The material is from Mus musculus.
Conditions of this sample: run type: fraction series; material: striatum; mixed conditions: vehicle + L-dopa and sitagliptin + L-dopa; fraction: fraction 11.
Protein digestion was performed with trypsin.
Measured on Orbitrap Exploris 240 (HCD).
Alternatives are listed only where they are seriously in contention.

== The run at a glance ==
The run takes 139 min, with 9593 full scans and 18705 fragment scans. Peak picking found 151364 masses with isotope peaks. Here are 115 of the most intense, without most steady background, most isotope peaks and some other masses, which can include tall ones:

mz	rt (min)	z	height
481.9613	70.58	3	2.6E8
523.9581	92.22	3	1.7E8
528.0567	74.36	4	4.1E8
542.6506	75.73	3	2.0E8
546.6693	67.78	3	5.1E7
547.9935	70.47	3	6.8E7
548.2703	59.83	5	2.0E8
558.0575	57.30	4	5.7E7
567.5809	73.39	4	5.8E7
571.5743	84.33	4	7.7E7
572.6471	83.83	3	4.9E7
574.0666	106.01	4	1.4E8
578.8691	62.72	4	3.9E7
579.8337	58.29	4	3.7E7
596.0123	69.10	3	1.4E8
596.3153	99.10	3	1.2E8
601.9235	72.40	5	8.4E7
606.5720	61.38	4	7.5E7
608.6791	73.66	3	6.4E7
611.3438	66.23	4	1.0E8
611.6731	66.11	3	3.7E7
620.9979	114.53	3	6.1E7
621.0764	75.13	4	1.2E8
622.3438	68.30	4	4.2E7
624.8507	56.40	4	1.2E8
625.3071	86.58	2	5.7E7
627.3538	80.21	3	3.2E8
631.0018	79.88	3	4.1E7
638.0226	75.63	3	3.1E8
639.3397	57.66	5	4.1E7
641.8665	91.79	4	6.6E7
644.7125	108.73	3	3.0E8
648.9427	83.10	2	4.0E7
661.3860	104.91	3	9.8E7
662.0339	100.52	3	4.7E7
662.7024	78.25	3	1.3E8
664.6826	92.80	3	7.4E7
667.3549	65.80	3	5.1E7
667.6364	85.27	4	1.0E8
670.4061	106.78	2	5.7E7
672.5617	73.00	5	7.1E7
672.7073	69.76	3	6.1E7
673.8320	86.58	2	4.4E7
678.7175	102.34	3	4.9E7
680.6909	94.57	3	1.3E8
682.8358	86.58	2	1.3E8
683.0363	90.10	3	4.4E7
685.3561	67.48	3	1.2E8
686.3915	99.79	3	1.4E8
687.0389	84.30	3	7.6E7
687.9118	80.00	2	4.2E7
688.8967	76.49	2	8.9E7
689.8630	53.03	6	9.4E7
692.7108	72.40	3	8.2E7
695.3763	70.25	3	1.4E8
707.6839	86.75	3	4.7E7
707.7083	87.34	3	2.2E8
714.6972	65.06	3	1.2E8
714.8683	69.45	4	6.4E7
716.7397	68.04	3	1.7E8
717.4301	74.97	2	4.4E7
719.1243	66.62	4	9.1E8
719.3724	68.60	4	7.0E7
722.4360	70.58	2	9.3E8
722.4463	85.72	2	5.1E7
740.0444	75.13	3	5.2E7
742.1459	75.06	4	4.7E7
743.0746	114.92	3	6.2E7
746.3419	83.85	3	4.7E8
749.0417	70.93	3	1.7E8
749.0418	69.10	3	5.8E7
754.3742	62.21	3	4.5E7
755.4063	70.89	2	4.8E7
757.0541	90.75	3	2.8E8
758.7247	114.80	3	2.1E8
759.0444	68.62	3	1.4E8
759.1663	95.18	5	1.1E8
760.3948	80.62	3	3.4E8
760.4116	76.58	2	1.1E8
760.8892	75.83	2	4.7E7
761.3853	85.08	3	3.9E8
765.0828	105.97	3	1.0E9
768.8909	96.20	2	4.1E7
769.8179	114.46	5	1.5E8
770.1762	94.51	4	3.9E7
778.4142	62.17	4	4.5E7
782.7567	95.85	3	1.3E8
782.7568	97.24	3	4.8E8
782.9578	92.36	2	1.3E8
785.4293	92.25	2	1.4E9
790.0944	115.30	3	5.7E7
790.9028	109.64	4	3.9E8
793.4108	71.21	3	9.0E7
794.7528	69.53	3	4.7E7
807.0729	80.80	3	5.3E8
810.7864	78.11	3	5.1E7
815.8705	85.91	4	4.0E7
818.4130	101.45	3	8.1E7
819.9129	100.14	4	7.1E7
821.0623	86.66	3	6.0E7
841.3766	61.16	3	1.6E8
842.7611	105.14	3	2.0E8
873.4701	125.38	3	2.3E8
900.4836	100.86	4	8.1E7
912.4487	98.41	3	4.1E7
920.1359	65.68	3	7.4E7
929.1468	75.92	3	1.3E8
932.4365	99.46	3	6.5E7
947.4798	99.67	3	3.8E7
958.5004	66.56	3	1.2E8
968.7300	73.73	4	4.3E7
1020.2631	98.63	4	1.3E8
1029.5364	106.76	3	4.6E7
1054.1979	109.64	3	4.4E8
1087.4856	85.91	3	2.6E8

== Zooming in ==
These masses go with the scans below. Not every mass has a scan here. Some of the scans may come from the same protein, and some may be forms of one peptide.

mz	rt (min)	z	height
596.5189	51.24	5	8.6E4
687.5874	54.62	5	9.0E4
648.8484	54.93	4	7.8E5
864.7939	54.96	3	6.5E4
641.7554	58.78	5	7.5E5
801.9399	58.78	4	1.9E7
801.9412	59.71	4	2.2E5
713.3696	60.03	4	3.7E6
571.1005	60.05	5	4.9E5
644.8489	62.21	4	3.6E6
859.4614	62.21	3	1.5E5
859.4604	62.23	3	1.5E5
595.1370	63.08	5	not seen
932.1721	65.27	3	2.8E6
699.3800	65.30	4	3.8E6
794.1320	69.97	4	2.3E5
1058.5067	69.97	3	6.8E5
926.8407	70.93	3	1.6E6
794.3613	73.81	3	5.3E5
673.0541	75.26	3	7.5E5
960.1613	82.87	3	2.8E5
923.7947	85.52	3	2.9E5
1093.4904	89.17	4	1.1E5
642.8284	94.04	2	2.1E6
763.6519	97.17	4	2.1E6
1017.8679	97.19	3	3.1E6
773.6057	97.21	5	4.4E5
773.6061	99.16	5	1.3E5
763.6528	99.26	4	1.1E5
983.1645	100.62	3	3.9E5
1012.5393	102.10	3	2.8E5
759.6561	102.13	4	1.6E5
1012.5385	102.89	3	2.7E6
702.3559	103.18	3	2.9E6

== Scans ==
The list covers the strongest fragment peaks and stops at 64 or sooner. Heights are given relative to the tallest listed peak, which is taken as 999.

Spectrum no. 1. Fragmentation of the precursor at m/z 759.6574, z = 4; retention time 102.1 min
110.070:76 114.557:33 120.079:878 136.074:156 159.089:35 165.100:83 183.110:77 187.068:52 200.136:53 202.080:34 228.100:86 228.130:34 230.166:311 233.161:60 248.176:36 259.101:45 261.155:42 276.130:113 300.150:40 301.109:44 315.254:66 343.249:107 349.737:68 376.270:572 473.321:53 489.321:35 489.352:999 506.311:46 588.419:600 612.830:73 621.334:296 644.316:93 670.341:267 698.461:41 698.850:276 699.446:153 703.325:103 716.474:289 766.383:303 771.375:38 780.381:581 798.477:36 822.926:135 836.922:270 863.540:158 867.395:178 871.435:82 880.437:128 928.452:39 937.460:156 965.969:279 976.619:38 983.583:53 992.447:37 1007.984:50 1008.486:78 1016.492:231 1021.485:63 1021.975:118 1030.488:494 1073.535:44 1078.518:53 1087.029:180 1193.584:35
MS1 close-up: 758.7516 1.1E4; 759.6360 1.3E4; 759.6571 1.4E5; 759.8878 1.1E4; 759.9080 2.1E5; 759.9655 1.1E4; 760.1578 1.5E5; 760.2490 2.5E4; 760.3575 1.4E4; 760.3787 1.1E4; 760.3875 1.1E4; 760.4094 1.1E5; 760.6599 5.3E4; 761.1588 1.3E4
Proposed peptides:
* (+229.16)-IYDMDK(+229.16)DGYISNGELFQVLK(+229.16) | 0.99
From: Calcineurin subunit B type 1 (Ppp3r1, Q63810)
Peak labels: 489.352: y2, 120.079: imm. F, 588.419: y3, 780.381: b9^2, 376.270: y1, 1030.488: b14^2, 230.166: intact tag, 621.334: b3, 716.474: y4, 965.969: b13^2, 698.850: b8^2, 836.922: b10^2, 670.341: b7^2, 1087.029: b15^2, 867.395: b5, 863.540: y5, 937.460: b12^2, 136.074: imm. Y, 699.446: y4-17, 880.437: b11^2, 1021.975: b14-17^2, 276.130: internal-FQ, 343.249: b1, 871.435: b11-18^2, 612.830: b6^2, 315.254: a1, 1021.485: b14-18^2, 233.161: internal-LF-28, 200.136: internal-QV-28, 1078.518: b15-17^2, 187.068: internal-GE, 506.311: b2, 259.101: internal-SNG, 301.109: internal-NGE, 261.155: internal-LF, 698.461: y4-18, 300.150: internal-GEL, 928.452: b12-18^2, 771.375: b9-18^2, 976.619: y6, 228.130: internal-QV, 202.080: internal-SN

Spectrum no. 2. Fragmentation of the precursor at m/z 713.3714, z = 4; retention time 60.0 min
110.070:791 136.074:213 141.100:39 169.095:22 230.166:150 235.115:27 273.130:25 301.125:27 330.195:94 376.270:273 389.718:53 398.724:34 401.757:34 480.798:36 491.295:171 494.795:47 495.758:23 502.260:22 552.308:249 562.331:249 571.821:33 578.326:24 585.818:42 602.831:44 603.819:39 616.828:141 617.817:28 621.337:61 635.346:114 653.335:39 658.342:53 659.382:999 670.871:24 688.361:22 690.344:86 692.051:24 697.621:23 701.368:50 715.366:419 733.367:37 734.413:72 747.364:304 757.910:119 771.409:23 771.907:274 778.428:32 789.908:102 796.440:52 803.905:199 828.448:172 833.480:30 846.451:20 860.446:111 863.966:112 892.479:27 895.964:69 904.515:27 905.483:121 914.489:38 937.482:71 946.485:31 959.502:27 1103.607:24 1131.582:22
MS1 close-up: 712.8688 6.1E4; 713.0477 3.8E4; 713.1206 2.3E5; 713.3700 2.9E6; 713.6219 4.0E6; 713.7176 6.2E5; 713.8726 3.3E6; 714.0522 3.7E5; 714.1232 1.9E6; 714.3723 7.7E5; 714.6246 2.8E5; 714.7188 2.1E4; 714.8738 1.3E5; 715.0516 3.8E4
Proposed peptides:
* (+229.16)-SQK(+229.16)WDEM(+15.99)NILATYHPADK(+229.16) | 0.99
From: Protein phosphatase inhibitor 2 (Ppp1r2, Q9DCL8)
Peak labels: 659.382: y4, 110.070: imm. H, 747.364: b8^2, 376.270: y1, 562.331: y3, 552.308: b5^2, 136.074: imm. Y, 803.905: b9^2, 491.295: y2, 230.166: intact tag, 616.828: b6^2, 860.446: b10^2, 330.195: y4^2, 690.344: b7^2, 937.482: b12-18^2, 895.964: b11^2, 389.718: y5-18^2, 796.440: y5, 494.795: b4^2, 141.100: internal-PA-28, 398.724: y5^2, 401.757: b3^2, 778.428: y5-18, 946.485: b12^2, 235.115: internal-HP, 301.125: internal-YH, 959.502: y6, 273.130: internal-YH-28, 1103.607: b5, 670.871: y10-17^2, 169.095: internal-PA, 1131.582: y8

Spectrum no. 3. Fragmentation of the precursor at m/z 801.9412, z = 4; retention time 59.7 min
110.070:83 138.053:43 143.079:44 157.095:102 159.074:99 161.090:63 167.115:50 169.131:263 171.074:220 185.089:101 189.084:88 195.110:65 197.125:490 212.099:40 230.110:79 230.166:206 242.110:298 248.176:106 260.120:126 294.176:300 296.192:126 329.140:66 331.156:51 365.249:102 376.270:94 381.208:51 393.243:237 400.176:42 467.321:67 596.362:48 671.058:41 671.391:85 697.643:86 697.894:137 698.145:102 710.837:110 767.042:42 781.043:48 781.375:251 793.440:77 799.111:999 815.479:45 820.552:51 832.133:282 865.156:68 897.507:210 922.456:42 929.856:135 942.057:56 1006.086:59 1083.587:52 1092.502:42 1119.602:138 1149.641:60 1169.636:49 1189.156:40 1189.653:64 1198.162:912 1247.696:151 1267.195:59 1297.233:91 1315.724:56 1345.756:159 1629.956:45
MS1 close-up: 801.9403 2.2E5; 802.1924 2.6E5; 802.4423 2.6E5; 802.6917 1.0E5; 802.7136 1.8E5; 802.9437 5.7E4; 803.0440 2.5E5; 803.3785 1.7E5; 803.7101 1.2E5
Proposed peptides:
* TSAASPPVVPSAEQPRPIVEEELSK(+229.16)K(+229.16) | 0.99
From: Protein phosphatase inhibitor 2 (Ppp1r2, Q9DCL8)
Peak labels: 799.111: y17^3, 1198.162: y17^2, 197.125: internal-PV, 294.176: internal-PPV, 242.110: b3-18, 832.133: y18^3, 169.131: internal-PV-28, 393.243: internal-PPVV, 171.074: b2-18, 897.507: y20^3, 230.166: intact tag, 1345.756: y20^2, 1247.696: y18^2, 929.856: y21^3, 260.120: b3, 296.192: internal-PVV, 157.095: internal-SP-28, 185.089: internal-SP, 159.074: internal-SA, 376.270: y1, 1297.233: y19^2, 189.084: b2, 671.391: y13^3+i, 230.110: internal-SAA, 865.156: y19^3, 467.321: y4^2, 329.140: internal-AEQ, 195.110: internal-PP, 1189.653: y17-17^2, 161.090: a2, 1149.641: y16^2, 1006.086: y13^2, 942.057: y12^2, 381.208: internal-SPPV, 331.156: b4, 820.552: y3, 167.115: internal-PP-28, 596.362: y6^2, 1629.956: y10, 815.479: y10^2, 143.079: internal-AA, 400.176: b5-18, 671.058: y13^3, 1189.156: y17-18^2, 212.099: internal-SAA-18

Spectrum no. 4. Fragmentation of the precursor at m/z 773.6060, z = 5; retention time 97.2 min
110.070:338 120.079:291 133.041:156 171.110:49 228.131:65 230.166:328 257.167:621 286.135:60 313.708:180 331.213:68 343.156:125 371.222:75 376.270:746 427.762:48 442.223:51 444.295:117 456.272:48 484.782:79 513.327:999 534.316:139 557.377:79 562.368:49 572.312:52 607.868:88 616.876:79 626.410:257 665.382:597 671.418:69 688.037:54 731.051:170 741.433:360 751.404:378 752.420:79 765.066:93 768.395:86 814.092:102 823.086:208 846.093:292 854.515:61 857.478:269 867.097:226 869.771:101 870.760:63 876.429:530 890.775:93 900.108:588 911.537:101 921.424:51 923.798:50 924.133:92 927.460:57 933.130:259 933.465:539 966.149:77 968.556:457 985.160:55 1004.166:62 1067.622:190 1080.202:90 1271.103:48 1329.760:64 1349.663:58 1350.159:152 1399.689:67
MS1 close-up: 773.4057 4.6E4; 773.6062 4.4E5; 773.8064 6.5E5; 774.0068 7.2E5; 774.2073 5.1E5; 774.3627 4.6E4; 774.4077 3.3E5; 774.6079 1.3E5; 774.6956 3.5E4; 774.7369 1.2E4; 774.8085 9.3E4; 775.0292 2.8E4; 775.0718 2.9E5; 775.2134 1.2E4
Proposed peptides:
* (+229.16)-TIINADK(+229.16)DGDGRISFEEFC(+57.02)AVVGGLDIHK(+229.16) | 0.99
From: Calcineurin subunit B type 1 (Ppp3r1, Q63810)
Peak labels: 513.327: y2, 376.270: y1, 257.167: y2^2, 665.382: b8^2, 900.108: b20^3, 933.465: b21^3+i, 876.429: b19^3, 968.556: y7, 751.404: b10^2, 741.433: y4, 110.070: imm. H, 230.166: intact tag, 120.079: imm. F, 857.478: b6, 933.130: b21^3, 626.410: y3, 823.086: b18^3, 1067.622: y8, 313.708: y3^2, 731.051: b16^3, 133.041: imm. C(cam), 1350.159: b20^2+i, 534.316: y8^2, 343.156: internal-GGLD, 444.295: b2, 911.537: y6, 1080.202: b26^3, 607.868: b7^2, 484.782: y7^2, 557.377: b3, 966.149: b22^3, 371.222: y4^2, 671.418: b4, 331.213: b1, 228.131: internal-IN, 1329.760: b8, 1004.166: b24^3, 854.515: y5, 286.135: internal-GLD, 1349.663: b20^2, 985.160: b23^3, 688.037: b15^3, 572.312: b12^3, 171.110: internal-AV, 456.272: y6^2, 427.762: y5^2

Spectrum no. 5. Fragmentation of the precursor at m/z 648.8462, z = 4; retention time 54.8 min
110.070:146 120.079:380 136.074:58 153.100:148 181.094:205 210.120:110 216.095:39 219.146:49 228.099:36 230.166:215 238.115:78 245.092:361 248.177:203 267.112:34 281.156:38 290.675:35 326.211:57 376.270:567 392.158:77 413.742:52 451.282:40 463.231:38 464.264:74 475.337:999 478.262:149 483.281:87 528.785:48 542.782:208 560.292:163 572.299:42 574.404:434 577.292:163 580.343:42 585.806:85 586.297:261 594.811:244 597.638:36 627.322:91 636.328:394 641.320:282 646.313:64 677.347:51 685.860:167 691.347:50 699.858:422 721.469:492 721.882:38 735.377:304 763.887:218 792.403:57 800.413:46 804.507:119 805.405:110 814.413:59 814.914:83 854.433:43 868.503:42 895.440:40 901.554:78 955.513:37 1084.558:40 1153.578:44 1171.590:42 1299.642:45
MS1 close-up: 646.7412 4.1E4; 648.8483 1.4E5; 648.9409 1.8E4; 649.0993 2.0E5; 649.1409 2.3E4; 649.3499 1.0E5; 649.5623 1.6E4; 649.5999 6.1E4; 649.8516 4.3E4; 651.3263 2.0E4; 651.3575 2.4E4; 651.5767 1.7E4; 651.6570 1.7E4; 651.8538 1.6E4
Proposed peptides:
* (+229.16)-RGHVFEESQVAGTPM(+15.99)FVVK(+229.16) | 0.99
From: Elongation factor 2 (Eef2, P58252)
Peak labels: 475.337: y2, 376.270: y1, 721.469: y4, 574.404: y3, 699.858: b10^2, 120.079: imm. F, 245.092: internal-PM(+15.99), 735.377: b11^2, 641.320: b9-18^2, 586.297: b8^2, 763.887: b12^2, 230.166: intact tag, 542.782: b7^2, 577.292: b8-18^2, 478.262: b6^2, 110.070: imm. H, 804.507: y5-64, 805.405: b13-18^2, 483.281: y6^2, 814.914: b13^2+i, 901.554: y6-64, 392.158: internal-PM(+15.99)F, 814.413: b13^2, 413.742: b5^2, 691.347: b10-17^2, 1299.642: b9, 1153.578: b8-18, 1171.590: b8, 580.343: b3, 868.503: y5, 1084.558: b7, 451.282: y6-64^2, 216.095: internal-SQ, 955.513: b6, 290.675: b3^2

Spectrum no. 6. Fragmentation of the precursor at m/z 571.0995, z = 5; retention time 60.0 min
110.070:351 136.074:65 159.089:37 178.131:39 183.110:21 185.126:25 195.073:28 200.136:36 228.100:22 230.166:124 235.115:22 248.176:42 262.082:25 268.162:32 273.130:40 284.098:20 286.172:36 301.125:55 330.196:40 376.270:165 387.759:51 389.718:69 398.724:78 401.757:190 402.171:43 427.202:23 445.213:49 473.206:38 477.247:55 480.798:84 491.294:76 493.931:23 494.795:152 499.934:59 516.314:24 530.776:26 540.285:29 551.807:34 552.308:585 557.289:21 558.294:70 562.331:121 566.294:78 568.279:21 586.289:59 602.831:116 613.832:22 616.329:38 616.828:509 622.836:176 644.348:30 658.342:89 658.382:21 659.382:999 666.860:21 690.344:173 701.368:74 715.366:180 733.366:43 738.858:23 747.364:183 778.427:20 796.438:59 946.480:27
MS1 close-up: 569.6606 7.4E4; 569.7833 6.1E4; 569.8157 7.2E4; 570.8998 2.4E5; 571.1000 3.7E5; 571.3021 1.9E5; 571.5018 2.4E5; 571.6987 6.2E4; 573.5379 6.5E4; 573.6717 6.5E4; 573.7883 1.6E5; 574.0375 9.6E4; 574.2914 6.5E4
Proposed peptides:
* (+229.16)-SQK(+229.16)WDEM(+15.99)NILATYHPADK(+229.16) with an M+1 precursor | 0.99
From: Protein phosphatase inhibitor 2 (Ppp1r2, Q9DCL8)
Peak labels: 659.382: y4, 552.308: b5^2, 616.828: b6^2, 110.070: imm. H, 401.757: b3^2, 747.364: b8^2, 622.836: y9^2, 690.344: b7^2, 376.270: y1, 494.795: b4^2, 230.166: intact tag, 562.331: y3, 566.294: y8^2, 398.724: y5^2, 491.294: y2, 389.718: y5-18^2, 136.074: imm. Y, 796.438: y5, 301.125: internal-YH, 402.171: internal-TYH, 273.130: internal-YH-28, 330.196: y4^2, 473.206: internal-ATYH, 159.089: imm. W, 286.172: internal-LAT, 268.162: internal-LAT-18, 946.480: b12^2, 530.776: y7^2, 262.082: internal-M(+15.99)N, 185.126: internal-LA, 738.858: b8-17^2, 613.832: y9-18^2, 235.115: internal-HP, 557.289: y8-18^2, 778.427: y5-18

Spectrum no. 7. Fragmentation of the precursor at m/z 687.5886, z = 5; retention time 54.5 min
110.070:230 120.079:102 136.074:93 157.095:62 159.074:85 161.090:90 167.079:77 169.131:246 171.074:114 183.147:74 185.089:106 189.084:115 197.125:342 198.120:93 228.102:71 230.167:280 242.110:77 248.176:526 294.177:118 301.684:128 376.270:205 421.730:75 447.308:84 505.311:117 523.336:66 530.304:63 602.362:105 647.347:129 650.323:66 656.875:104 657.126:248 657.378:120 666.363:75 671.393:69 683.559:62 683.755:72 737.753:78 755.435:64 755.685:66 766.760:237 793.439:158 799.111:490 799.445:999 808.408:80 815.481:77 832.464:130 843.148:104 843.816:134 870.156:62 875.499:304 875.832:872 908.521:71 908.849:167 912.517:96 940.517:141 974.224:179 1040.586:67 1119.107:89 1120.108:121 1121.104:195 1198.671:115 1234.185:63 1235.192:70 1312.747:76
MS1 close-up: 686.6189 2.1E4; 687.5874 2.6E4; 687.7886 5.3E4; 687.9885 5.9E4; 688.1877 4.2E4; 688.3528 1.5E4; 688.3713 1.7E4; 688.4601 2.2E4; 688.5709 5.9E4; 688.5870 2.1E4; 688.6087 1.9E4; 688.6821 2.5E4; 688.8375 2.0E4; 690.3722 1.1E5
Relative to scan 3, this peptide measures about 229.17 Da heavier. The peaks in common include that scan's y1, y10^2 and y17^3.
Proposed peptides:
* (+229.16)-TSAASPPVVPSAEQPRPIVEEELSK(+229.16)K(+229.16) | 0.90
From: Protein phosphatase inhibitor 2 (Ppp1r2, Q9DCL8)
Peak labels: 799.445: y17^3+i, 799.111: y17^3, 230.167: intact tag, 766.760: y16^3, 376.270: y1, 940.517: b8, 647.347: b5, 912.517: a8, 737.753: y15^3, 815.481: y10^2

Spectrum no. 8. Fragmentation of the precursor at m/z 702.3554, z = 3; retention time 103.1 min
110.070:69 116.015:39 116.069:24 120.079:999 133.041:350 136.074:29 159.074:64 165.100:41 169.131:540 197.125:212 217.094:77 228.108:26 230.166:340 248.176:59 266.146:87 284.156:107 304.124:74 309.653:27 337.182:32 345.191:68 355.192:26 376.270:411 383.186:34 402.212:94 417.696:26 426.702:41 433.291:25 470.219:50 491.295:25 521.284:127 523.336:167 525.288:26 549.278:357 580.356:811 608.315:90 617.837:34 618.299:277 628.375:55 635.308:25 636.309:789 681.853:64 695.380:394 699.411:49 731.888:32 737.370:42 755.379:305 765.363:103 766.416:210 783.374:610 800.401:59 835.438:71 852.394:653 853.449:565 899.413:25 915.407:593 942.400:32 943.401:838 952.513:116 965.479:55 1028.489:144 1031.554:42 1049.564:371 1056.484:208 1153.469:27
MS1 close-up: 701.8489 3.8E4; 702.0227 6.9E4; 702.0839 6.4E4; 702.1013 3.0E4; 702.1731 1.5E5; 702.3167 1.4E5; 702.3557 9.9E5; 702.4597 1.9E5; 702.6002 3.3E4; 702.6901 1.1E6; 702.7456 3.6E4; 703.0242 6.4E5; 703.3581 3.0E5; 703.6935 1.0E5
Proposed peptides:
* (+229.16)-DGFSFC(+57.02)IPVSADGFK(+229.16) | 0.99
From: E3 SUMO-protein ligase RanBP2 (Ranbp2, Q9ERU9)
Peak labels: 120.079: imm. F, 943.401: b6, 580.356: y3, 636.309: b4, 783.374: b5, 915.407: a6, 853.449: y6, 169.131: internal-PV-28, 376.270: y1, 695.380: y4, 1049.564: y8, 549.278: b3, 133.041: imm. C(cam), 230.166: intact tag, 755.379: a5, 618.299: b4-18, 197.125: internal-PV, 766.416: y5, 1056.484: b7, 523.336: y2, 1028.489: a7, 521.284: a3, 952.513: y7, 284.156: internal-PVS, 765.363: b5-18, 402.212: b2, 608.315: a4, 266.146: internal-PVS-18, 835.438: y6-18, 345.191: b1, 159.074: internal-SA, 470.219: internal-PVSAD, 1031.554: y8-18, 525.288: y8^2, 355.192: internal-PVSA

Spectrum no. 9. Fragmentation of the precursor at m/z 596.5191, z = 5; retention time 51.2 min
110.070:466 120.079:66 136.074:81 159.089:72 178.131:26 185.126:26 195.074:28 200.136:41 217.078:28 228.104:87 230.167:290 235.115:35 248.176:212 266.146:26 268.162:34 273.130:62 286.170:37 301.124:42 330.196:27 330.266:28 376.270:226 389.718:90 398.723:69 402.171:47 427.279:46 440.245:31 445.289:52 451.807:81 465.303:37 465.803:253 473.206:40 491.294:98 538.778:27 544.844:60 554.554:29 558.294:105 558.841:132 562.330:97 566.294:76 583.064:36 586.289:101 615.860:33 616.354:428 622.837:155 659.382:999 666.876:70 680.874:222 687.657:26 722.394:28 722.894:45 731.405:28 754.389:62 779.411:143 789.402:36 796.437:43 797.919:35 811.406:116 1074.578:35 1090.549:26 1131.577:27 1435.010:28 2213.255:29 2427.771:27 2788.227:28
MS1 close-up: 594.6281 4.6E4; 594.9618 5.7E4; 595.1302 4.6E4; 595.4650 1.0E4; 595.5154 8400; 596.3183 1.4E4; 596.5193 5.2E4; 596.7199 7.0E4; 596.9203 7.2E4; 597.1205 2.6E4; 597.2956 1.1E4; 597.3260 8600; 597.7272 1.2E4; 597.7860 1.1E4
Relative to scan 2, this peptide measures about 128.10 Da heavier. The peaks in common include that scan's y1, y2, y3, y4, y4^2, y5, y5^2 and y8. Shifted by that mass, divided by the ion's charge: that scan's b3^2 to 465.803 (b4^2 here), b4^2 to 558.841 (b5^2 here), b5^2 to 616.354 (b6^2 here), b6^2 to 680.874 (b7^2 here), b7^2 to 754.389 (b8^2 here).
Proposed peptides:
* K(+229.16)SQK(+229.16)WDEM(+15.99)NILATYHPADK(+229.16) | 0.75
* (+229.16)-KSQK(+229.16)WDEM(+15.99)NILATYHPADK(+229.16) | 0.25
These differ only in where the modification sits.
From: Protein phosphatase inhibitor 2 (Ppp1r2, Q9DCL8)
Peak labels, assuming the first: 659.382: y4, 110.070: imm. H, 616.354: b6^2, 230.167: intact tag, 465.803: b4^2, 376.270: y1, 680.874: b7^2, 622.837: y9^2, 779.411: y5-17, 558.841: b5^2, 811.406: b9^2, 491.294: y2, 562.330: y3, 389.718: y5-18^2, 136.074: imm. Y, 566.294: y8^2, 159.089: imm. W, 398.723: y5^2, 273.130: internal-YH-28, 754.389: b8^2, 445.289: b2, 402.171: internal-TYH, 427.279: b2-18, 796.437: y5, 301.124: internal-YH, 473.206: internal-ATYH, 286.170: internal-LAT, 235.115: internal-HP, 268.162: internal-LAT-18, 330.266: a1, 330.196: y4^2, 1131.577: y8, 185.126: internal-LA

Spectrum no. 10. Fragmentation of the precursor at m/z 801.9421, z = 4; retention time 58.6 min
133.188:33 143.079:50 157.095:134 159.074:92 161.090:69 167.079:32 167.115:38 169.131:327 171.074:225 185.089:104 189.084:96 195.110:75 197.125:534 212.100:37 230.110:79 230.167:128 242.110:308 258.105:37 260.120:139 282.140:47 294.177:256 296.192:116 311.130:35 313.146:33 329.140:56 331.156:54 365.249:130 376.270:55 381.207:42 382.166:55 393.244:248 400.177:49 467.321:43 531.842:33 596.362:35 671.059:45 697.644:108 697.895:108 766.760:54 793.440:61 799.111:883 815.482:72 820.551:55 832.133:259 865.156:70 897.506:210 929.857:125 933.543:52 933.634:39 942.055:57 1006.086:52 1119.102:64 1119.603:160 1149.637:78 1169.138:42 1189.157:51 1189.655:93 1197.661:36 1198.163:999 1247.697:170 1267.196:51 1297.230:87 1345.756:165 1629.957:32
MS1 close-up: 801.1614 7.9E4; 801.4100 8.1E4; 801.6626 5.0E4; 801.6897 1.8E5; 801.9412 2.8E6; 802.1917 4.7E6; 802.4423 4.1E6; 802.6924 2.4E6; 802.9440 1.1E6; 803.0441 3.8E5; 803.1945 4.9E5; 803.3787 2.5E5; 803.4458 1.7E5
The same precursor as scan 3. Recurring here: that scan's y17^3, y18^2, y18^3, y19^2, y19^3, y20^2, y20^3 and y21^3.
Proposed peptides:
* TSAASPPVVPSAEQPRPIVEEELSK(+229.16)K(+229.16) | 0.99
From: Protein phosphatase inhibitor 2 (Ppp1r2, Q9DCL8)
Peak labels: 1198.163: y17^2, 799.111: y17^3, 197.125: internal-PV, 169.131: internal-PV-28, 242.110: b3-18, 832.133: y18^3, 294.177: internal-PPV, 393.244: internal-PPVV, 171.074: b2-18, 897.506: y20^3, 1247.697: y18^2, 1345.756: y20^2, 260.120: b3, 157.095: internal-SP-28, 230.167: intact tag, 929.857: y21^3, 296.192: internal-PVV, 185.089: internal-SP, 189.084: b2, 1189.655: y17-17^2, 159.074: internal-SA, 1297.230: y19^2, 230.110: internal-SAA, 1149.637: y16^2, 195.110: internal-PP, 815.482: y10^2, 865.156: y19^3, 161.090: a2, 942.055: y12^2, 329.140: internal-AEQ, 820.551: y3, 376.270: y1, 331.156: b4, 766.760: y16^3, 933.543: y12-17^2, 1006.086: y13^2, 1189.157: y17-18^2, 143.079: internal-AA, 400.177: b5-18, 282.140: internal-SPP, 671.059: y13^3, 467.321: y4^2, 381.207: internal-SPPV, 933.634: y4, 167.115: internal-PP-28, 212.100: internal-SAA-18, 258.105: internal-EQ, 596.362: y6^2, 311.130: internal-AEQ-18, 313.146: b4-18, 531.842: y5^2, 1629.957: y10, 167.079: internal-SP-18

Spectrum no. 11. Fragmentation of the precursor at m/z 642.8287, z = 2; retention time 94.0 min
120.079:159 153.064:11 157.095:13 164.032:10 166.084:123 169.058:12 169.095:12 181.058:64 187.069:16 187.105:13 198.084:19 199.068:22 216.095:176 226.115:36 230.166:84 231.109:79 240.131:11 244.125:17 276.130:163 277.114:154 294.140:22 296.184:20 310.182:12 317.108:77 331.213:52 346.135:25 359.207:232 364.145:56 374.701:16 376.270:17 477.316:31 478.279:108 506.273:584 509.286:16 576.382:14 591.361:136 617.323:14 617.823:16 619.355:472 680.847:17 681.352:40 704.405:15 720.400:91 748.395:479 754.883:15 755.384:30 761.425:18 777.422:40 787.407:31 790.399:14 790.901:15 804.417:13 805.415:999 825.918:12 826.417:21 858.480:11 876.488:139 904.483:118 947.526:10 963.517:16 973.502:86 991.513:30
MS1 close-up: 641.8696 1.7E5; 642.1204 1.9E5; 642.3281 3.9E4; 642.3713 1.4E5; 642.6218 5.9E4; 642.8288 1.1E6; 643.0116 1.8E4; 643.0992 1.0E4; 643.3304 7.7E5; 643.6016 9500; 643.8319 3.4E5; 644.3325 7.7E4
Proposed peptides:
* (+229.16)-EFIEGVSQF | 0.99
From: Calcineurin subunit B type 1 (Ppp3r1, Q63810)
Peak labels: 805.415: b5, 506.273: b2, 748.395: b4, 619.355: b3, 359.207: b1, 216.095: internal-SQ, 276.130: y2-18, 120.079: imm. F, 277.114: y2-17, 876.488: a6, 591.361: a3, 166.084: y1, 904.483: b6, 478.279: a2, 720.400: a4, 973.502: b7-18, 230.166: intact tag, 364.145: y3-17, 331.213: a1, 777.422: a5, 226.115: internal-GVS-18, 787.407: b5-18, 991.513: b7, 294.140: y2, 198.084: internal-SQ-18, 244.125: internal-GVS, 963.517: a7, 187.069: internal-EG, 187.105: internal-VS, 157.095: internal-GV, 169.095: internal-VS-18, 169.058: internal-EG-18

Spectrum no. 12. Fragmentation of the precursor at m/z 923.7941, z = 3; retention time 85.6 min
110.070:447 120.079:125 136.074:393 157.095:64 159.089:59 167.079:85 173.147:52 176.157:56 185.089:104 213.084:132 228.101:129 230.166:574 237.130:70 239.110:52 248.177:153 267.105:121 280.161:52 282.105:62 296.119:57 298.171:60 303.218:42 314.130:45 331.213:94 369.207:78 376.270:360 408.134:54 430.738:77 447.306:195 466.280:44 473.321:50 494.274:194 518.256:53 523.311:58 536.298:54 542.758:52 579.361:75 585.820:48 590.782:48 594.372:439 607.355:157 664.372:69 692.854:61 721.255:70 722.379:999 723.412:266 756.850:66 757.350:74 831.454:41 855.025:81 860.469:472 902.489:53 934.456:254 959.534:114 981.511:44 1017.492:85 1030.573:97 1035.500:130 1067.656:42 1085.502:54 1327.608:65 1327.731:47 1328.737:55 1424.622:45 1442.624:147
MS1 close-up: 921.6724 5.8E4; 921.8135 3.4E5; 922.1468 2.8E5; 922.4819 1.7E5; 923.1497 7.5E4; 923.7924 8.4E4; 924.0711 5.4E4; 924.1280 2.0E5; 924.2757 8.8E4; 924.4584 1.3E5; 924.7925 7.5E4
Proposed peptides:
* (+229.16)-TYIDPDTYEDPSLAVHEFAK(+229.16) | 0.99
From: Ephrin type-A receptor 6 (Epha6, Q62413)
Peak labels: 722.379: b4, 230.166: intact tag, 860.469: y5, 110.070: imm. H, 594.372: y3, 136.074: imm. Y, 376.270: y1, 723.412: y4, 934.456: b6, 447.306: y2, 494.274: b2, 607.355: b3, 1442.624: b10, 213.084: internal-DP, 1035.500: b7, 120.079: imm. F, 267.105: internal-HE, 959.534: y6, 185.089: internal-PS, 1030.573: y7, 331.213: b1, 167.079: internal-PS-18, 1017.492: b7-18, 369.207: internal-PSLA, 430.738: y5^2, 579.361: a3, 237.130: internal-VH, 721.255: internal-PDTYED, 664.372: y10^2, 1327.608: b9, 157.095: internal-PS-28, 298.171: internal-PSL, 296.119: internal-PDT-18, 1328.737: y10+i, 408.134: internal-YED, 239.110: internal-HE-28, 280.161: internal-PSL-18, 1327.731: y10, 314.130: internal-PDT, 1424.622: b10-18, 466.280: a2, 303.218: a1

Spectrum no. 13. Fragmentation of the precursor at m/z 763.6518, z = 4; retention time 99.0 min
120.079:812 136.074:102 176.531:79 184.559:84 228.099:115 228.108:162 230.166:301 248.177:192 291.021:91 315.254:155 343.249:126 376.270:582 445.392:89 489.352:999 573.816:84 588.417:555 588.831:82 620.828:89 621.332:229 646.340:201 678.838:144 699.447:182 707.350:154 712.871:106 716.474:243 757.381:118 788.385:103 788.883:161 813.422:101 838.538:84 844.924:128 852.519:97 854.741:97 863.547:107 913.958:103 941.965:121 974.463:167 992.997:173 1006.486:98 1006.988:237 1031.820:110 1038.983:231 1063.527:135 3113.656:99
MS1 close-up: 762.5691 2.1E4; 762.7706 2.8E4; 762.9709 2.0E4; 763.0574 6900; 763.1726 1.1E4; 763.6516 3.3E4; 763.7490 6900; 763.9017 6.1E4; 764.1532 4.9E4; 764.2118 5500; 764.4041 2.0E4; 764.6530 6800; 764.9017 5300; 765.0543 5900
Compared with scan 1, this peptide measures about 15.98 Da heavier. Recurring here: that scan's b1, b3, y1, y2, y3, y4 and y5. Shifted by that mass, divided by the ion's charge: scan 1's b6^2 to 620.828, b9^2 to 788.385, b10^2 to 844.924.
Proposed peptides:
* (+229.16)-IYDM(+15.99)DK(+229.16)DGYISNGELFQVLK(+229.16) | 0.99
From: Calcineurin subunit B type 1 (Ppp3r1, Q63810)
Peak labels: 489.352: y2, 120.079: imm. F, 376.270: y1, 588.417: y3, 230.166: intact tag, 716.474: y4, 621.332: b3, 699.447: y4-17, 788.883: b9^2+i, 315.254: a1, 844.924: b10^2, 343.249: b1, 863.547: y5, 788.385: b9^2, 136.074: imm. Y, 620.828: b6^2

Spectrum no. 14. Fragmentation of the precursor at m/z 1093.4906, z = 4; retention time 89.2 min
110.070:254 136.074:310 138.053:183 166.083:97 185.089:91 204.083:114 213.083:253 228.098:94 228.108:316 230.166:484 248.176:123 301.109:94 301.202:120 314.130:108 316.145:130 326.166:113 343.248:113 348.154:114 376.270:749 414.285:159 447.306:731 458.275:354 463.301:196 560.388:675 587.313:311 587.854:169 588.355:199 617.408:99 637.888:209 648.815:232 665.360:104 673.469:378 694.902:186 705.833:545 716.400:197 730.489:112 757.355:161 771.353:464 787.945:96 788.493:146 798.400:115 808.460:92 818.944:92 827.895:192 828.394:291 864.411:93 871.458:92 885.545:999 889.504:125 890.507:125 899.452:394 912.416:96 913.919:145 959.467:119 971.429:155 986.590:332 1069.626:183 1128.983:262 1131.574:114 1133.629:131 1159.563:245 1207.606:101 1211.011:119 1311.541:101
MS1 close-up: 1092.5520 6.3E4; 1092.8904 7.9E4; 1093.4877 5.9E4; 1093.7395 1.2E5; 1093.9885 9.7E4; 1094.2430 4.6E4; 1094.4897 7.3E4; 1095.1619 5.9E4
Proposed peptides:
* (+229.16)-IDEPNTPYHNMIGDDEDAYSDSEGNEVM(+15.99)TPDILAK(+229.16) with an M+1 precursor | 0.90
* (+229.16)-IDEPNTPYHNMIGDDEDAYSDSEGN(+0.98)EVM(+15.99)TPDILAK(+229.16) | 0.05
Either deamidation, or the instrument picked a heavier isotope.
From: Protein phosphatase inhibitor 2 (Ppp1r2, Q9DCL8)
Peak labels, assuming the first: 885.545: y6, 376.270: y1, 447.306: y2, 560.388: y3, 705.833: b10^2, 230.166: intact tag, 771.353: b11^2, 899.452: b6, 673.469: y4, 458.275: b2, 986.590: y7, 587.313: b3, 136.074: imm. Y, 828.394: b12^2+i, 1128.983: b18^2, 110.070: imm. H, 213.083: internal-PD, 1159.563: b8, 648.815: b9^2, 827.895: b12^2, 1069.626: y8-64, 971.429: b15^2, 788.493: y5, 913.919: b14^2, 1133.629: y8, 798.400: b5, 348.154: internal-VM(+15.99)T, 1131.574: a8, 343.248: b1, 326.166: internal-PDI, 314.130: internal-TPD, 1311.541: b21^2, 301.109: internal-EGN, 871.458: a6, 185.089: internal-PD-28

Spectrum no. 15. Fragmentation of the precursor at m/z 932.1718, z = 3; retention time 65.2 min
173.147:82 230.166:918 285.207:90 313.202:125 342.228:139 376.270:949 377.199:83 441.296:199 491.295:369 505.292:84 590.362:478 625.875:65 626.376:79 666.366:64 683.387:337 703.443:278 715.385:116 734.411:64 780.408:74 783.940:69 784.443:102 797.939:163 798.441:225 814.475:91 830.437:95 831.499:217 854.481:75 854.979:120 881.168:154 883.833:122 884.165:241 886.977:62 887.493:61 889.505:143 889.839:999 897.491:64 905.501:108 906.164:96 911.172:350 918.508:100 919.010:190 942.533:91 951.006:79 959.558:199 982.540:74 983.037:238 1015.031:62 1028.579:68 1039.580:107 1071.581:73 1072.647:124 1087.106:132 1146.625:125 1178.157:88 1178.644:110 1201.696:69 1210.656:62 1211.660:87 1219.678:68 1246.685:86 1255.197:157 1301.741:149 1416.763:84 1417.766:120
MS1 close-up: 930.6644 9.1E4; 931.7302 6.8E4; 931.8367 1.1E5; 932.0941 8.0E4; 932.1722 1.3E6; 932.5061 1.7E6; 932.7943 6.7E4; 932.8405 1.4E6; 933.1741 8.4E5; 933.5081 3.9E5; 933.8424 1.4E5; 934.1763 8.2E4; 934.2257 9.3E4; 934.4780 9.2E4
Proposed peptides:
* (+229.16)-M(+15.99)M(+15.99)VGNNLK(+229.16)DTQLQQIVDK(+229.16) | 0.99
From: Calcineurin subunit B type 1 (Ppp3r1, Q63810)
Peak labels: 376.270: y1, 230.166: intact tag, 590.362: y3, 491.295: y2, 703.443: y4, 831.499: y5, 959.558: y6, 1301.741: y9, 1072.647: y7, 1417.766: y10+i, 814.475: y5-17, 942.533: y6-17, 1416.763: y10, 377.199: b1

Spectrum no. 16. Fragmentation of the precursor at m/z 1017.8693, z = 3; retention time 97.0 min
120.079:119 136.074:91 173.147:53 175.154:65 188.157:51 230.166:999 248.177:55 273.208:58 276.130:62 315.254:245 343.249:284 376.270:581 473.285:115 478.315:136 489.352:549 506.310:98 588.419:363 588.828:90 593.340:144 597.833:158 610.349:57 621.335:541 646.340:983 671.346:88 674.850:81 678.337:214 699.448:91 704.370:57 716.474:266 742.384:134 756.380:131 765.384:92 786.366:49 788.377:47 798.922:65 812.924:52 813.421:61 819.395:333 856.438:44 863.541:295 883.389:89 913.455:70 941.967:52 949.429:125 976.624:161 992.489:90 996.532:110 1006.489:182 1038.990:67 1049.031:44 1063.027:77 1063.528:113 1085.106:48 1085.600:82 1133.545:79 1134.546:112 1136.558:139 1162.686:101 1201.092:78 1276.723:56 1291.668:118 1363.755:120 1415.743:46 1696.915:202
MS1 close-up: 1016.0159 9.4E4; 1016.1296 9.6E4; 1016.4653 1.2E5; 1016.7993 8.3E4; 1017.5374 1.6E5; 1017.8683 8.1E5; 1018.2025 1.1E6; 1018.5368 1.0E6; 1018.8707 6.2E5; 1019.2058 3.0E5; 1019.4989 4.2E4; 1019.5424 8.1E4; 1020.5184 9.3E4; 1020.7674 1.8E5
The same neutral mass as scan 13, at another charge, but 2 min earlier. Recurring here: scan 13's b1, b3, b9^2, y1, y2, y3, y4 and y5.
Proposed peptides:
* (+229.16)-IYDM(+15.99)DK(+229.16)DGYISNGELFQVLK(+229.16) | 0.99
From: Calcineurin subunit B type 1 (Ppp3r1, Q63810)
Peak labels: 230.166: intact tag, 376.270: y1, 489.352: y2, 621.335: b3, 588.419: y3, 819.395: b5-64, 863.541: y5, 343.249: b1, 716.474: y4, 315.254: a1, 678.337: b7^2, 1696.915: y13, 976.624: y6, 593.340: a3, 478.315: a2, 1363.755: y10, 120.079: imm. F, 1291.668: b7-64, 473.285: internal-DK(+229.16), 996.532: prec-64^3, 1162.686: y8, 506.310: b2, 136.074: imm. Y, 699.448: y4-17, 883.389: b5, 1085.600: y15^2+i, 276.130: internal-FQ, 704.370: b4-64, 1276.723: y9, 1085.106: y15^2, 788.377: b9^2

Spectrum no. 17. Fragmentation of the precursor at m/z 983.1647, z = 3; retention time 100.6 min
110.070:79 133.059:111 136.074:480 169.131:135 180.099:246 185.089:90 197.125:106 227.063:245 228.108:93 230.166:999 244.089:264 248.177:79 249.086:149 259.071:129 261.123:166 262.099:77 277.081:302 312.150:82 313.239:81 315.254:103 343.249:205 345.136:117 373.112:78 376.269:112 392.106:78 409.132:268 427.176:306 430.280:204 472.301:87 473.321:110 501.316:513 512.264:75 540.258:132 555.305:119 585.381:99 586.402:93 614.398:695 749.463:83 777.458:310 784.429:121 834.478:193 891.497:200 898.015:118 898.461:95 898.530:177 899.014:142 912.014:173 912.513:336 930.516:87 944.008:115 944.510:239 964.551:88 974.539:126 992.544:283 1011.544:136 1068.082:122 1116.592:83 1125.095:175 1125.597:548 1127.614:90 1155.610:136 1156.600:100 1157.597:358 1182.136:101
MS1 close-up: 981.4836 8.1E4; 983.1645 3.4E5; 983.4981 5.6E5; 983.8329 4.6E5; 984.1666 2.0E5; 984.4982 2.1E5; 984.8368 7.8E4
Proposed peptides: not identified

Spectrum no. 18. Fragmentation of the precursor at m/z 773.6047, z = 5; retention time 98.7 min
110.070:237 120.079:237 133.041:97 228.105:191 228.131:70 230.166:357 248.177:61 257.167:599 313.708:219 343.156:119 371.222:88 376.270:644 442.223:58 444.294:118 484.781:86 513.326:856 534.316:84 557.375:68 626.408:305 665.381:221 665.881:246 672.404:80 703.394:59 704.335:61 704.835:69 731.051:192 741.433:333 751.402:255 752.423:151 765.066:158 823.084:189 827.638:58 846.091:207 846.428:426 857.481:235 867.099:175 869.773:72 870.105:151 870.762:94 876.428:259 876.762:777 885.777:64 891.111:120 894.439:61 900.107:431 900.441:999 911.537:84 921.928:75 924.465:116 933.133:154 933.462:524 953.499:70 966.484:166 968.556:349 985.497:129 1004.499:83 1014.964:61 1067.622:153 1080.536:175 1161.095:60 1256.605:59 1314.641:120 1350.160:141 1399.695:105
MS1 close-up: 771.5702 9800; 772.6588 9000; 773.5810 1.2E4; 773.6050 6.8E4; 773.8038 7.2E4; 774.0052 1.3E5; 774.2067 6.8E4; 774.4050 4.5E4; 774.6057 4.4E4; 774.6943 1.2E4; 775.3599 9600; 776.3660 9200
The same precursor as scan 4, but 2 min later. The peaks in common include scan 4's y3^2, y4, y4^2, y6, y7, y7^2, y8 and y8^2.
Proposed peptides:
* (+229.16)-TIINADK(+229.16)DGDGRISFEEFC(+57.02)AVVGGLDIHK(+229.16) | 0.99
From: Calcineurin subunit B type 1 (Ppp3r1, Q63810)
Peak labels: 900.441: b20^3+i, 513.326: y2, 876.762: b19^3+i, 376.270: y1, 257.167: y2^2, 900.107: b20^3, 230.166: intact tag, 968.556: y7, 741.433: y4, 626.408: y3, 876.428: b19^3, 751.402: b10^2, 665.881: b8^2+i, 120.079: imm. F, 110.070: imm. H, 857.481: b6, 665.381: b8^2, 313.708: y3^2, 731.051: b16^3, 823.084: b18^3, 966.484: y15-18^2, 933.133: b21^3, 1067.622: y8, 343.156: internal-GGLD, 444.294: b2, 133.041: imm. C(cam), 371.222: y4^2, 484.781: y7^2, 534.316: y8^2, 911.537: y6, 228.131: internal-IN, 557.375: b3

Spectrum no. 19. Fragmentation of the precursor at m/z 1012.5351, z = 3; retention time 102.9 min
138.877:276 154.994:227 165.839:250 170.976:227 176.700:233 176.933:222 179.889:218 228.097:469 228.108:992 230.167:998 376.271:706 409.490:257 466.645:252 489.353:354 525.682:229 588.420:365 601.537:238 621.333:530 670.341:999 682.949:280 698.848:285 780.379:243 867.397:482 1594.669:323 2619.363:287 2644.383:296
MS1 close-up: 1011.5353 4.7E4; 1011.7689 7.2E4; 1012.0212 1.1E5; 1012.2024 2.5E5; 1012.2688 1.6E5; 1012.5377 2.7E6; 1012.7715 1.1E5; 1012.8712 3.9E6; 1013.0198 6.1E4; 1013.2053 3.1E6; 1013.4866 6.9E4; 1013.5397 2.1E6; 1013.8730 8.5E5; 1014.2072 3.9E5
The same neutral mass as scan 1, at another charge. Shared peaks include that scan's b3, b5, b7^2, b8^2, b9^2, y1, y2 and y3.
Proposed peptides:
* (+229.16)-IYDMDK(+229.16)DGYISNGELFQVLK(+229.16) | 0.90
From: Calcineurin subunit B type 1 (Ppp3r1, Q63810)
Peak labels: 670.341: b7^2, 230.167: intact tag, 376.271: y1, 621.333: b3, 867.397: b5, 588.420: y3, 489.353: y2, 698.848: b8^2, 780.379: b9^2

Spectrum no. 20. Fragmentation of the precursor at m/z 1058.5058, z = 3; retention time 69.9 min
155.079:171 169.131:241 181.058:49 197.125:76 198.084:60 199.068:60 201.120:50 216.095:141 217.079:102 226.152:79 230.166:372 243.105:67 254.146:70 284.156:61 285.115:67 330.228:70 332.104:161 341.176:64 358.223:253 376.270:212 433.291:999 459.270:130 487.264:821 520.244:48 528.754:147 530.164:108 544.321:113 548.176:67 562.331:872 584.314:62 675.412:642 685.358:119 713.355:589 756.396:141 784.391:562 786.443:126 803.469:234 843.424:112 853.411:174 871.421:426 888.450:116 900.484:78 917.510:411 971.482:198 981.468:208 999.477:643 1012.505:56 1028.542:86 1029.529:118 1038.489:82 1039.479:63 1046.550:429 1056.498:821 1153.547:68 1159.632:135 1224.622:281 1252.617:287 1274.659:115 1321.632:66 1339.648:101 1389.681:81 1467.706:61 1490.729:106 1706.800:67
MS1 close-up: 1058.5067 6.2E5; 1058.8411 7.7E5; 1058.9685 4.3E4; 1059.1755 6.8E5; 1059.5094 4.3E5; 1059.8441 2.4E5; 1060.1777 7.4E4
Proposed peptides:
* (+229.16)-QEPEASQGPVSQSETDDIENQLEGK(+229.16) | 0.99
From: Death-inducer obliterator 1 (Dido1, Q8C9B9)
Peak labels: 433.291: y2, 562.331: y3, 487.264: b2, 1056.498: b8, 999.477: b7, 675.412: y4, 713.355: b4, 784.391: b5, 1046.550: y7, 871.421: b6, 917.510: y6, 230.166: intact tag, 1252.617: b10, 1224.622: a10, 358.223: b1, 169.131: internal-PV-28, 803.469: y5, 376.270: y1, 981.468: b7-18, 971.482: a7, 853.411: b6-18, 155.079: internal-GP, 332.104: internal-TDD, 756.396: a5, 216.095: internal-SQ, 1159.632: y8, 459.270: a2, 786.443: y5-17, 685.358: a4, 1029.529: y7-17, 1274.659: y9, 544.321: y3-18, 843.424: a6, 1490.729: y11, 217.079: internal-SE, 1339.648: b11, 1028.542: y7-18, 1038.489: b8-18, 1389.681: y10, 900.484: y6-17, 197.125: internal-PV, 254.146: internal-GPV, 330.228: a1, 1153.547: b9, 1706.800: y13, 243.105: internal-NQ, 1321.632: b11-18, 341.176: internal-GPVS, 1039.479: b8-17, 584.314: b3, 284.156: internal-PVS, 1467.706: b12, 198.084: internal-SQ-18, 199.068: internal-SE-18

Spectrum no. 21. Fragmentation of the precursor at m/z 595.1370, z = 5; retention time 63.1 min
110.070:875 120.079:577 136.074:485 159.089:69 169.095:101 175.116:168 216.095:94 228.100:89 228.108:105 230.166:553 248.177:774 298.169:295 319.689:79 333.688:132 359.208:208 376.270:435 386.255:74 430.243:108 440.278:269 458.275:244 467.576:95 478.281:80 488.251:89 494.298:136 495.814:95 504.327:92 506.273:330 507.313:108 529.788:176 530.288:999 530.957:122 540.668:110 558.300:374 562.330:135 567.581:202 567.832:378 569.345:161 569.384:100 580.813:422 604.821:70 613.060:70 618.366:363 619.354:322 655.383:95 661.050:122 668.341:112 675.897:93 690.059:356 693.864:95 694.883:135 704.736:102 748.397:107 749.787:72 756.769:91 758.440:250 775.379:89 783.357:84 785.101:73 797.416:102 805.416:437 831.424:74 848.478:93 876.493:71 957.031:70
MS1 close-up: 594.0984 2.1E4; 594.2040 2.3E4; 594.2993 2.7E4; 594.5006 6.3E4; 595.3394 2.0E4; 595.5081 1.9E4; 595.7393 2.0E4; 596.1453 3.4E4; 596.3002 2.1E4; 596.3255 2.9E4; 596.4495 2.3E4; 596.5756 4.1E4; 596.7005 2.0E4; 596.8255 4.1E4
Against scan 11, the neutral mass is about 1687.01 Da heavier. Recurring here: scan 11's b1, b2, b3, b4 and b5.
Proposed peptides:
* (+229.16)-EFIEGVSQFSVK(+229.16)GDK(+229.16)EQK(+229.16) | 0.99
From: Calcineurin subunit B type 1 (Ppp3r1, Q63810)
Peak labels: 120.079: imm. F, 230.166: intact tag, 805.416: b5, 376.270: y1, 618.366: y10^3, 690.059: y12^3, 506.273: b2, 619.354: b3, 359.208: b1, 569.345: y9^3, 661.050: y11^3, 507.313: y7^3, 748.397: b4, 495.814: y4^2, 504.327: y2, 478.281: a2, 785.101: y15^3

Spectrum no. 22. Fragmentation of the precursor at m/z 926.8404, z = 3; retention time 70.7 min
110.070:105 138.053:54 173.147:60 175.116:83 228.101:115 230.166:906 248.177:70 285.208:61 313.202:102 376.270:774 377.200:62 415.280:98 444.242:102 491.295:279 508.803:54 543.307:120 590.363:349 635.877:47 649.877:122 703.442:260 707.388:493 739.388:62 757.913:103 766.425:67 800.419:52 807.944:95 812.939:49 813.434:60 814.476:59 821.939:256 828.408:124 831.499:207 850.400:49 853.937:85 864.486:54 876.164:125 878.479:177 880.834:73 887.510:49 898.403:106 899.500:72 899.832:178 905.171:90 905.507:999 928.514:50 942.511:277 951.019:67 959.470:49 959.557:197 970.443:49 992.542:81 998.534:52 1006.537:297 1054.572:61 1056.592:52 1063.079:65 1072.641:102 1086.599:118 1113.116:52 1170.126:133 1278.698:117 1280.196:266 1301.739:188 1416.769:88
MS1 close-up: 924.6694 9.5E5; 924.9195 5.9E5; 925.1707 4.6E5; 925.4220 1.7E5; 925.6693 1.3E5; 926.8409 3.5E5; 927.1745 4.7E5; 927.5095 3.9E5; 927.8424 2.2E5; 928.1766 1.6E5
Compared with scan 15, this peptide measures about 15.99 Da lighter. Shared peaks include scan 15's y2, y3, y4, y5, y6, y7, y9 and y10.
Proposed peptides:
* (+229.16)-M(+15.99)MVGNNLK(+229.16)DTQLQQIVDK(+229.16) | 0.95
From: Calcineurin subunit B type 1 (Ppp3r1, Q63810)
Peak labels: 905.507: prec-64^3, 230.166: intact tag, 376.270: y1, 590.363: y3, 491.295: y2, 703.442: y4, 831.499: y5, 959.557: y6, 1301.739: y9, 828.408: b6-64, 543.307: b3-64, 1086.599: y15^2, 444.242: b2-64, 1072.641: y7, 1416.769: y10, 853.937: b11^2, 739.388: b9^2, 377.200: b1, 814.476: y5-17, 887.510: y11^2

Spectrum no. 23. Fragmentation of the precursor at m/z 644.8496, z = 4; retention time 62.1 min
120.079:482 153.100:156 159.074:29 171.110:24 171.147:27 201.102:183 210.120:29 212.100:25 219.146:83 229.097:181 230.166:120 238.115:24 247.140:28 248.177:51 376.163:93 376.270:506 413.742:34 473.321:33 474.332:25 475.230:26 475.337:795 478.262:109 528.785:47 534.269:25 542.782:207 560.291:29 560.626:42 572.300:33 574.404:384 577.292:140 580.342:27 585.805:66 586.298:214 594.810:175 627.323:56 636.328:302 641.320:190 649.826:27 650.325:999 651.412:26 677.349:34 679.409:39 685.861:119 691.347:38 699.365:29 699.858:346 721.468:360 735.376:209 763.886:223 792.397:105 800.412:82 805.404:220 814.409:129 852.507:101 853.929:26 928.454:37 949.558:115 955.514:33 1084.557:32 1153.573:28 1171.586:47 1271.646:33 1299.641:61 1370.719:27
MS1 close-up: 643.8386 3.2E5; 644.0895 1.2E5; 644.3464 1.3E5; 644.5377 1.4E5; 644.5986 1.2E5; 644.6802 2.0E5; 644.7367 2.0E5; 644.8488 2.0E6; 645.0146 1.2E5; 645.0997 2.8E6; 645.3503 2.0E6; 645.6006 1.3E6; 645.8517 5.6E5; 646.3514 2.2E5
Against scan 5, this peptide measures about 15.99 Da lighter. Shared peaks include scan 5's b10^2, b11^2, b12^2, b13^2, y1, y2, y3 and y4. Moved by the same mass: that scan's y5 to 852.507.
Proposed peptides:
* (+229.16)-RGHVFEESQVAGTPMFVVK(+229.16) | 0.99
From: Elongation factor 2 (Eef2, P58252)
Peak labels: 650.325: b9^2, 475.337: y2, 376.270: y1, 120.079: imm. F, 574.404: y3, 721.468: y4, 699.858: b10^2, 763.886: b12^2, 805.404: b13-18^2, 586.298: b8^2, 735.376: b11^2, 542.782: b7^2, 641.320: b9-18^2, 201.102: internal-PM-28, 229.097: internal-PM, 577.292: b8-18^2, 814.409: b13^2, 230.166: intact tag, 949.558: y6, 478.262: b6^2, 852.507: y5, 376.163: internal-PMF, 219.146: internal-VF-28, 1299.641: b9, 1171.586: b8, 679.409: b4, 691.347: b10-17^2, 928.454: b15^2, 413.742: b5^2, 1271.646: a9, 955.514: b6, 1084.557: b7, 159.074: internal-GT, 247.140: internal-VF, 1153.573: b8-18, 580.342: b3, 475.230: internal-PMFV, 651.412: a4, 853.929: b14-18^2, 534.269: b7-17^2, 171.110: internal-VA

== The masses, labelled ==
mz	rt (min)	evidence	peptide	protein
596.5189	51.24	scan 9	K(+229.16)SQK(+229.16)WDEM(+15.99)NILATYHPADK(+229.16) (site uncertain)	Ppp1r2
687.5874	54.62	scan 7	(+229.16)-TSAASPPVVPSAEQPRPIVEEELSK(+229.16)K(+229.16)	Ppp1r2
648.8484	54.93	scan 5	(+229.16)-RGHVFEESQVAGTPM(+15.99)FVVK(+229.16)	Eef2
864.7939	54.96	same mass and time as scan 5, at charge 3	(+229.16)-RGHVFEESQVAGTPM(+15.99)FVVK(+229.16)	Eef2
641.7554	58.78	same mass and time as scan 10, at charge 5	TSAASPPVVPSAEQPRPIVEEELSK(+229.16)K(+229.16)	Ppp1r2
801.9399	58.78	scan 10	TSAASPPVVPSAEQPRPIVEEELSK(+229.16)K(+229.16)	Ppp1r2
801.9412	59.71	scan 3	TSAASPPVVPSAEQPRPIVEEELSK(+229.16)K(+229.16)	Ppp1r2
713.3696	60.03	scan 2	(+229.16)-SQK(+229.16)WDEM(+15.99)NILATYHPADK(+229.16)	Ppp1r2
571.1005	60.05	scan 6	(+229.16)-SQK(+229.16)WDEM(+15.99)NILATYHPADK(+229.16) with an M+1 precursor	Ppp1r2
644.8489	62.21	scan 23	(+229.16)-RGHVFEESQVAGTPMFVVK(+229.16)	Eef2
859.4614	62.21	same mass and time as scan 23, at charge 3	(+229.16)-RGHVFEESQVAGTPMFVVK(+229.16)	Eef2
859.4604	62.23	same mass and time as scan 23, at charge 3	(+229.16)-RGHVFEESQVAGTPMFVVK(+229.16)	Eef2
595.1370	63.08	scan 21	(+229.16)-EFIEGVSQFSVK(+229.16)GDK(+229.16)EQK(+229.16)	Ppp3r1
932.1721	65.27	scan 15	(+229.16)-M(+15.99)M(+15.99)VGNNLK(+229.16)DTQLQQIVDK(+229.16)	Ppp3r1
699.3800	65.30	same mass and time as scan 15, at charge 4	(+229.16)-M(+15.99)M(+15.99)VGNNLK(+229.16)DTQLQQIVDK(+229.16)	Ppp3r1
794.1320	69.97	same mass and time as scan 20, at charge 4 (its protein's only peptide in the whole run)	(+229.16)-QEPEASQGPVSQSETDDIENQLEGK(+229.16)	Dido1 (rests on one peptide)
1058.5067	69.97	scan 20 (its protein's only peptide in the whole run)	(+229.16)-QEPEASQGPVSQSETDDIENQLEGK(+229.16)	Dido1 (rests on one peptide)
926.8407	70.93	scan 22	(+229.16)-M(+15.99)MVGNNLK(+229.16)DTQLQQIVDK(+229.16)	Ppp3r1
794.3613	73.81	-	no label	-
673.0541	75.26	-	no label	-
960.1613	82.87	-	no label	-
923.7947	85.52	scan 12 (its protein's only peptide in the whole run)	(+229.16)-TYIDPDTYEDPSLAVHEFAK(+229.16)	Epha6 (rests on one peptide)
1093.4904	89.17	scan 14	(+229.16)-IDEPNTPYHNMIGDDEDAYSDSEGNEVM(+15.99)TPDILAK(+229.16) with an M+1 precursor	Ppp1r2
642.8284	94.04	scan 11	(+229.16)-EFIEGVSQF	Ppp3r1
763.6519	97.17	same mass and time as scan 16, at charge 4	(+229.16)-IYDM(+15.99)DK(+229.16)DGYISNGELFQVLK(+229.16)	Ppp3r1
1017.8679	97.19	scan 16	(+229.16)-IYDM(+15.99)DK(+229.16)DGYISNGELFQVLK(+229.16)	Ppp3r1
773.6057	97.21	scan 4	(+229.16)-TIINADK(+229.16)DGDGRISFEEFC(+57.02)AVVGGLDIHK(+229.16)	Ppp3r1
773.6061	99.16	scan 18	(+229.16)-TIINADK(+229.16)DGDGRISFEEFC(+57.02)AVVGGLDIHK(+229.16)	Ppp3r1
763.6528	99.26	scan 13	(+229.16)-IYDM(+15.99)DK(+229.16)DGYISNGELFQVLK(+229.16)	Ppp3r1
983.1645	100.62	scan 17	no label	-
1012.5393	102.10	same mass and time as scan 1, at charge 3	(+229.16)-IYDMDK(+229.16)DGYISNGELFQVLK(+229.16)	Ppp3r1
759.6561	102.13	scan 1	(+229.16)-IYDMDK(+229.16)DGYISNGELFQVLK(+229.16)	Ppp3r1
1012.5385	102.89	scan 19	(+229.16)-IYDMDK(+229.16)DGYISNGELFQVLK(+229.16)	Ppp3r1
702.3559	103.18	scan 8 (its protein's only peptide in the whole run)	(+229.16)-DGFSFC(+57.02)IPVSADGFK(+229.16)	Ranbp2 (rests on one peptide)

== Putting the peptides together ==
- Scans 1, 4, 11, 13, 15, 16, 18, 19, 21 and 22: 5 peptides of Calcineurin subunit B type 1 (Ppp3r1, Q63810). These scans cover residues 74-91 and 98-164 of its 170 residues.
- Scans 2, 3, 6, 7, 9, 10 and 14: 4 peptides of Protein phosphatase inhibitor 2 (Ppp1r2, Q9DCL8). These scans cover residues 19-62 and 69-103 of its 206 residues.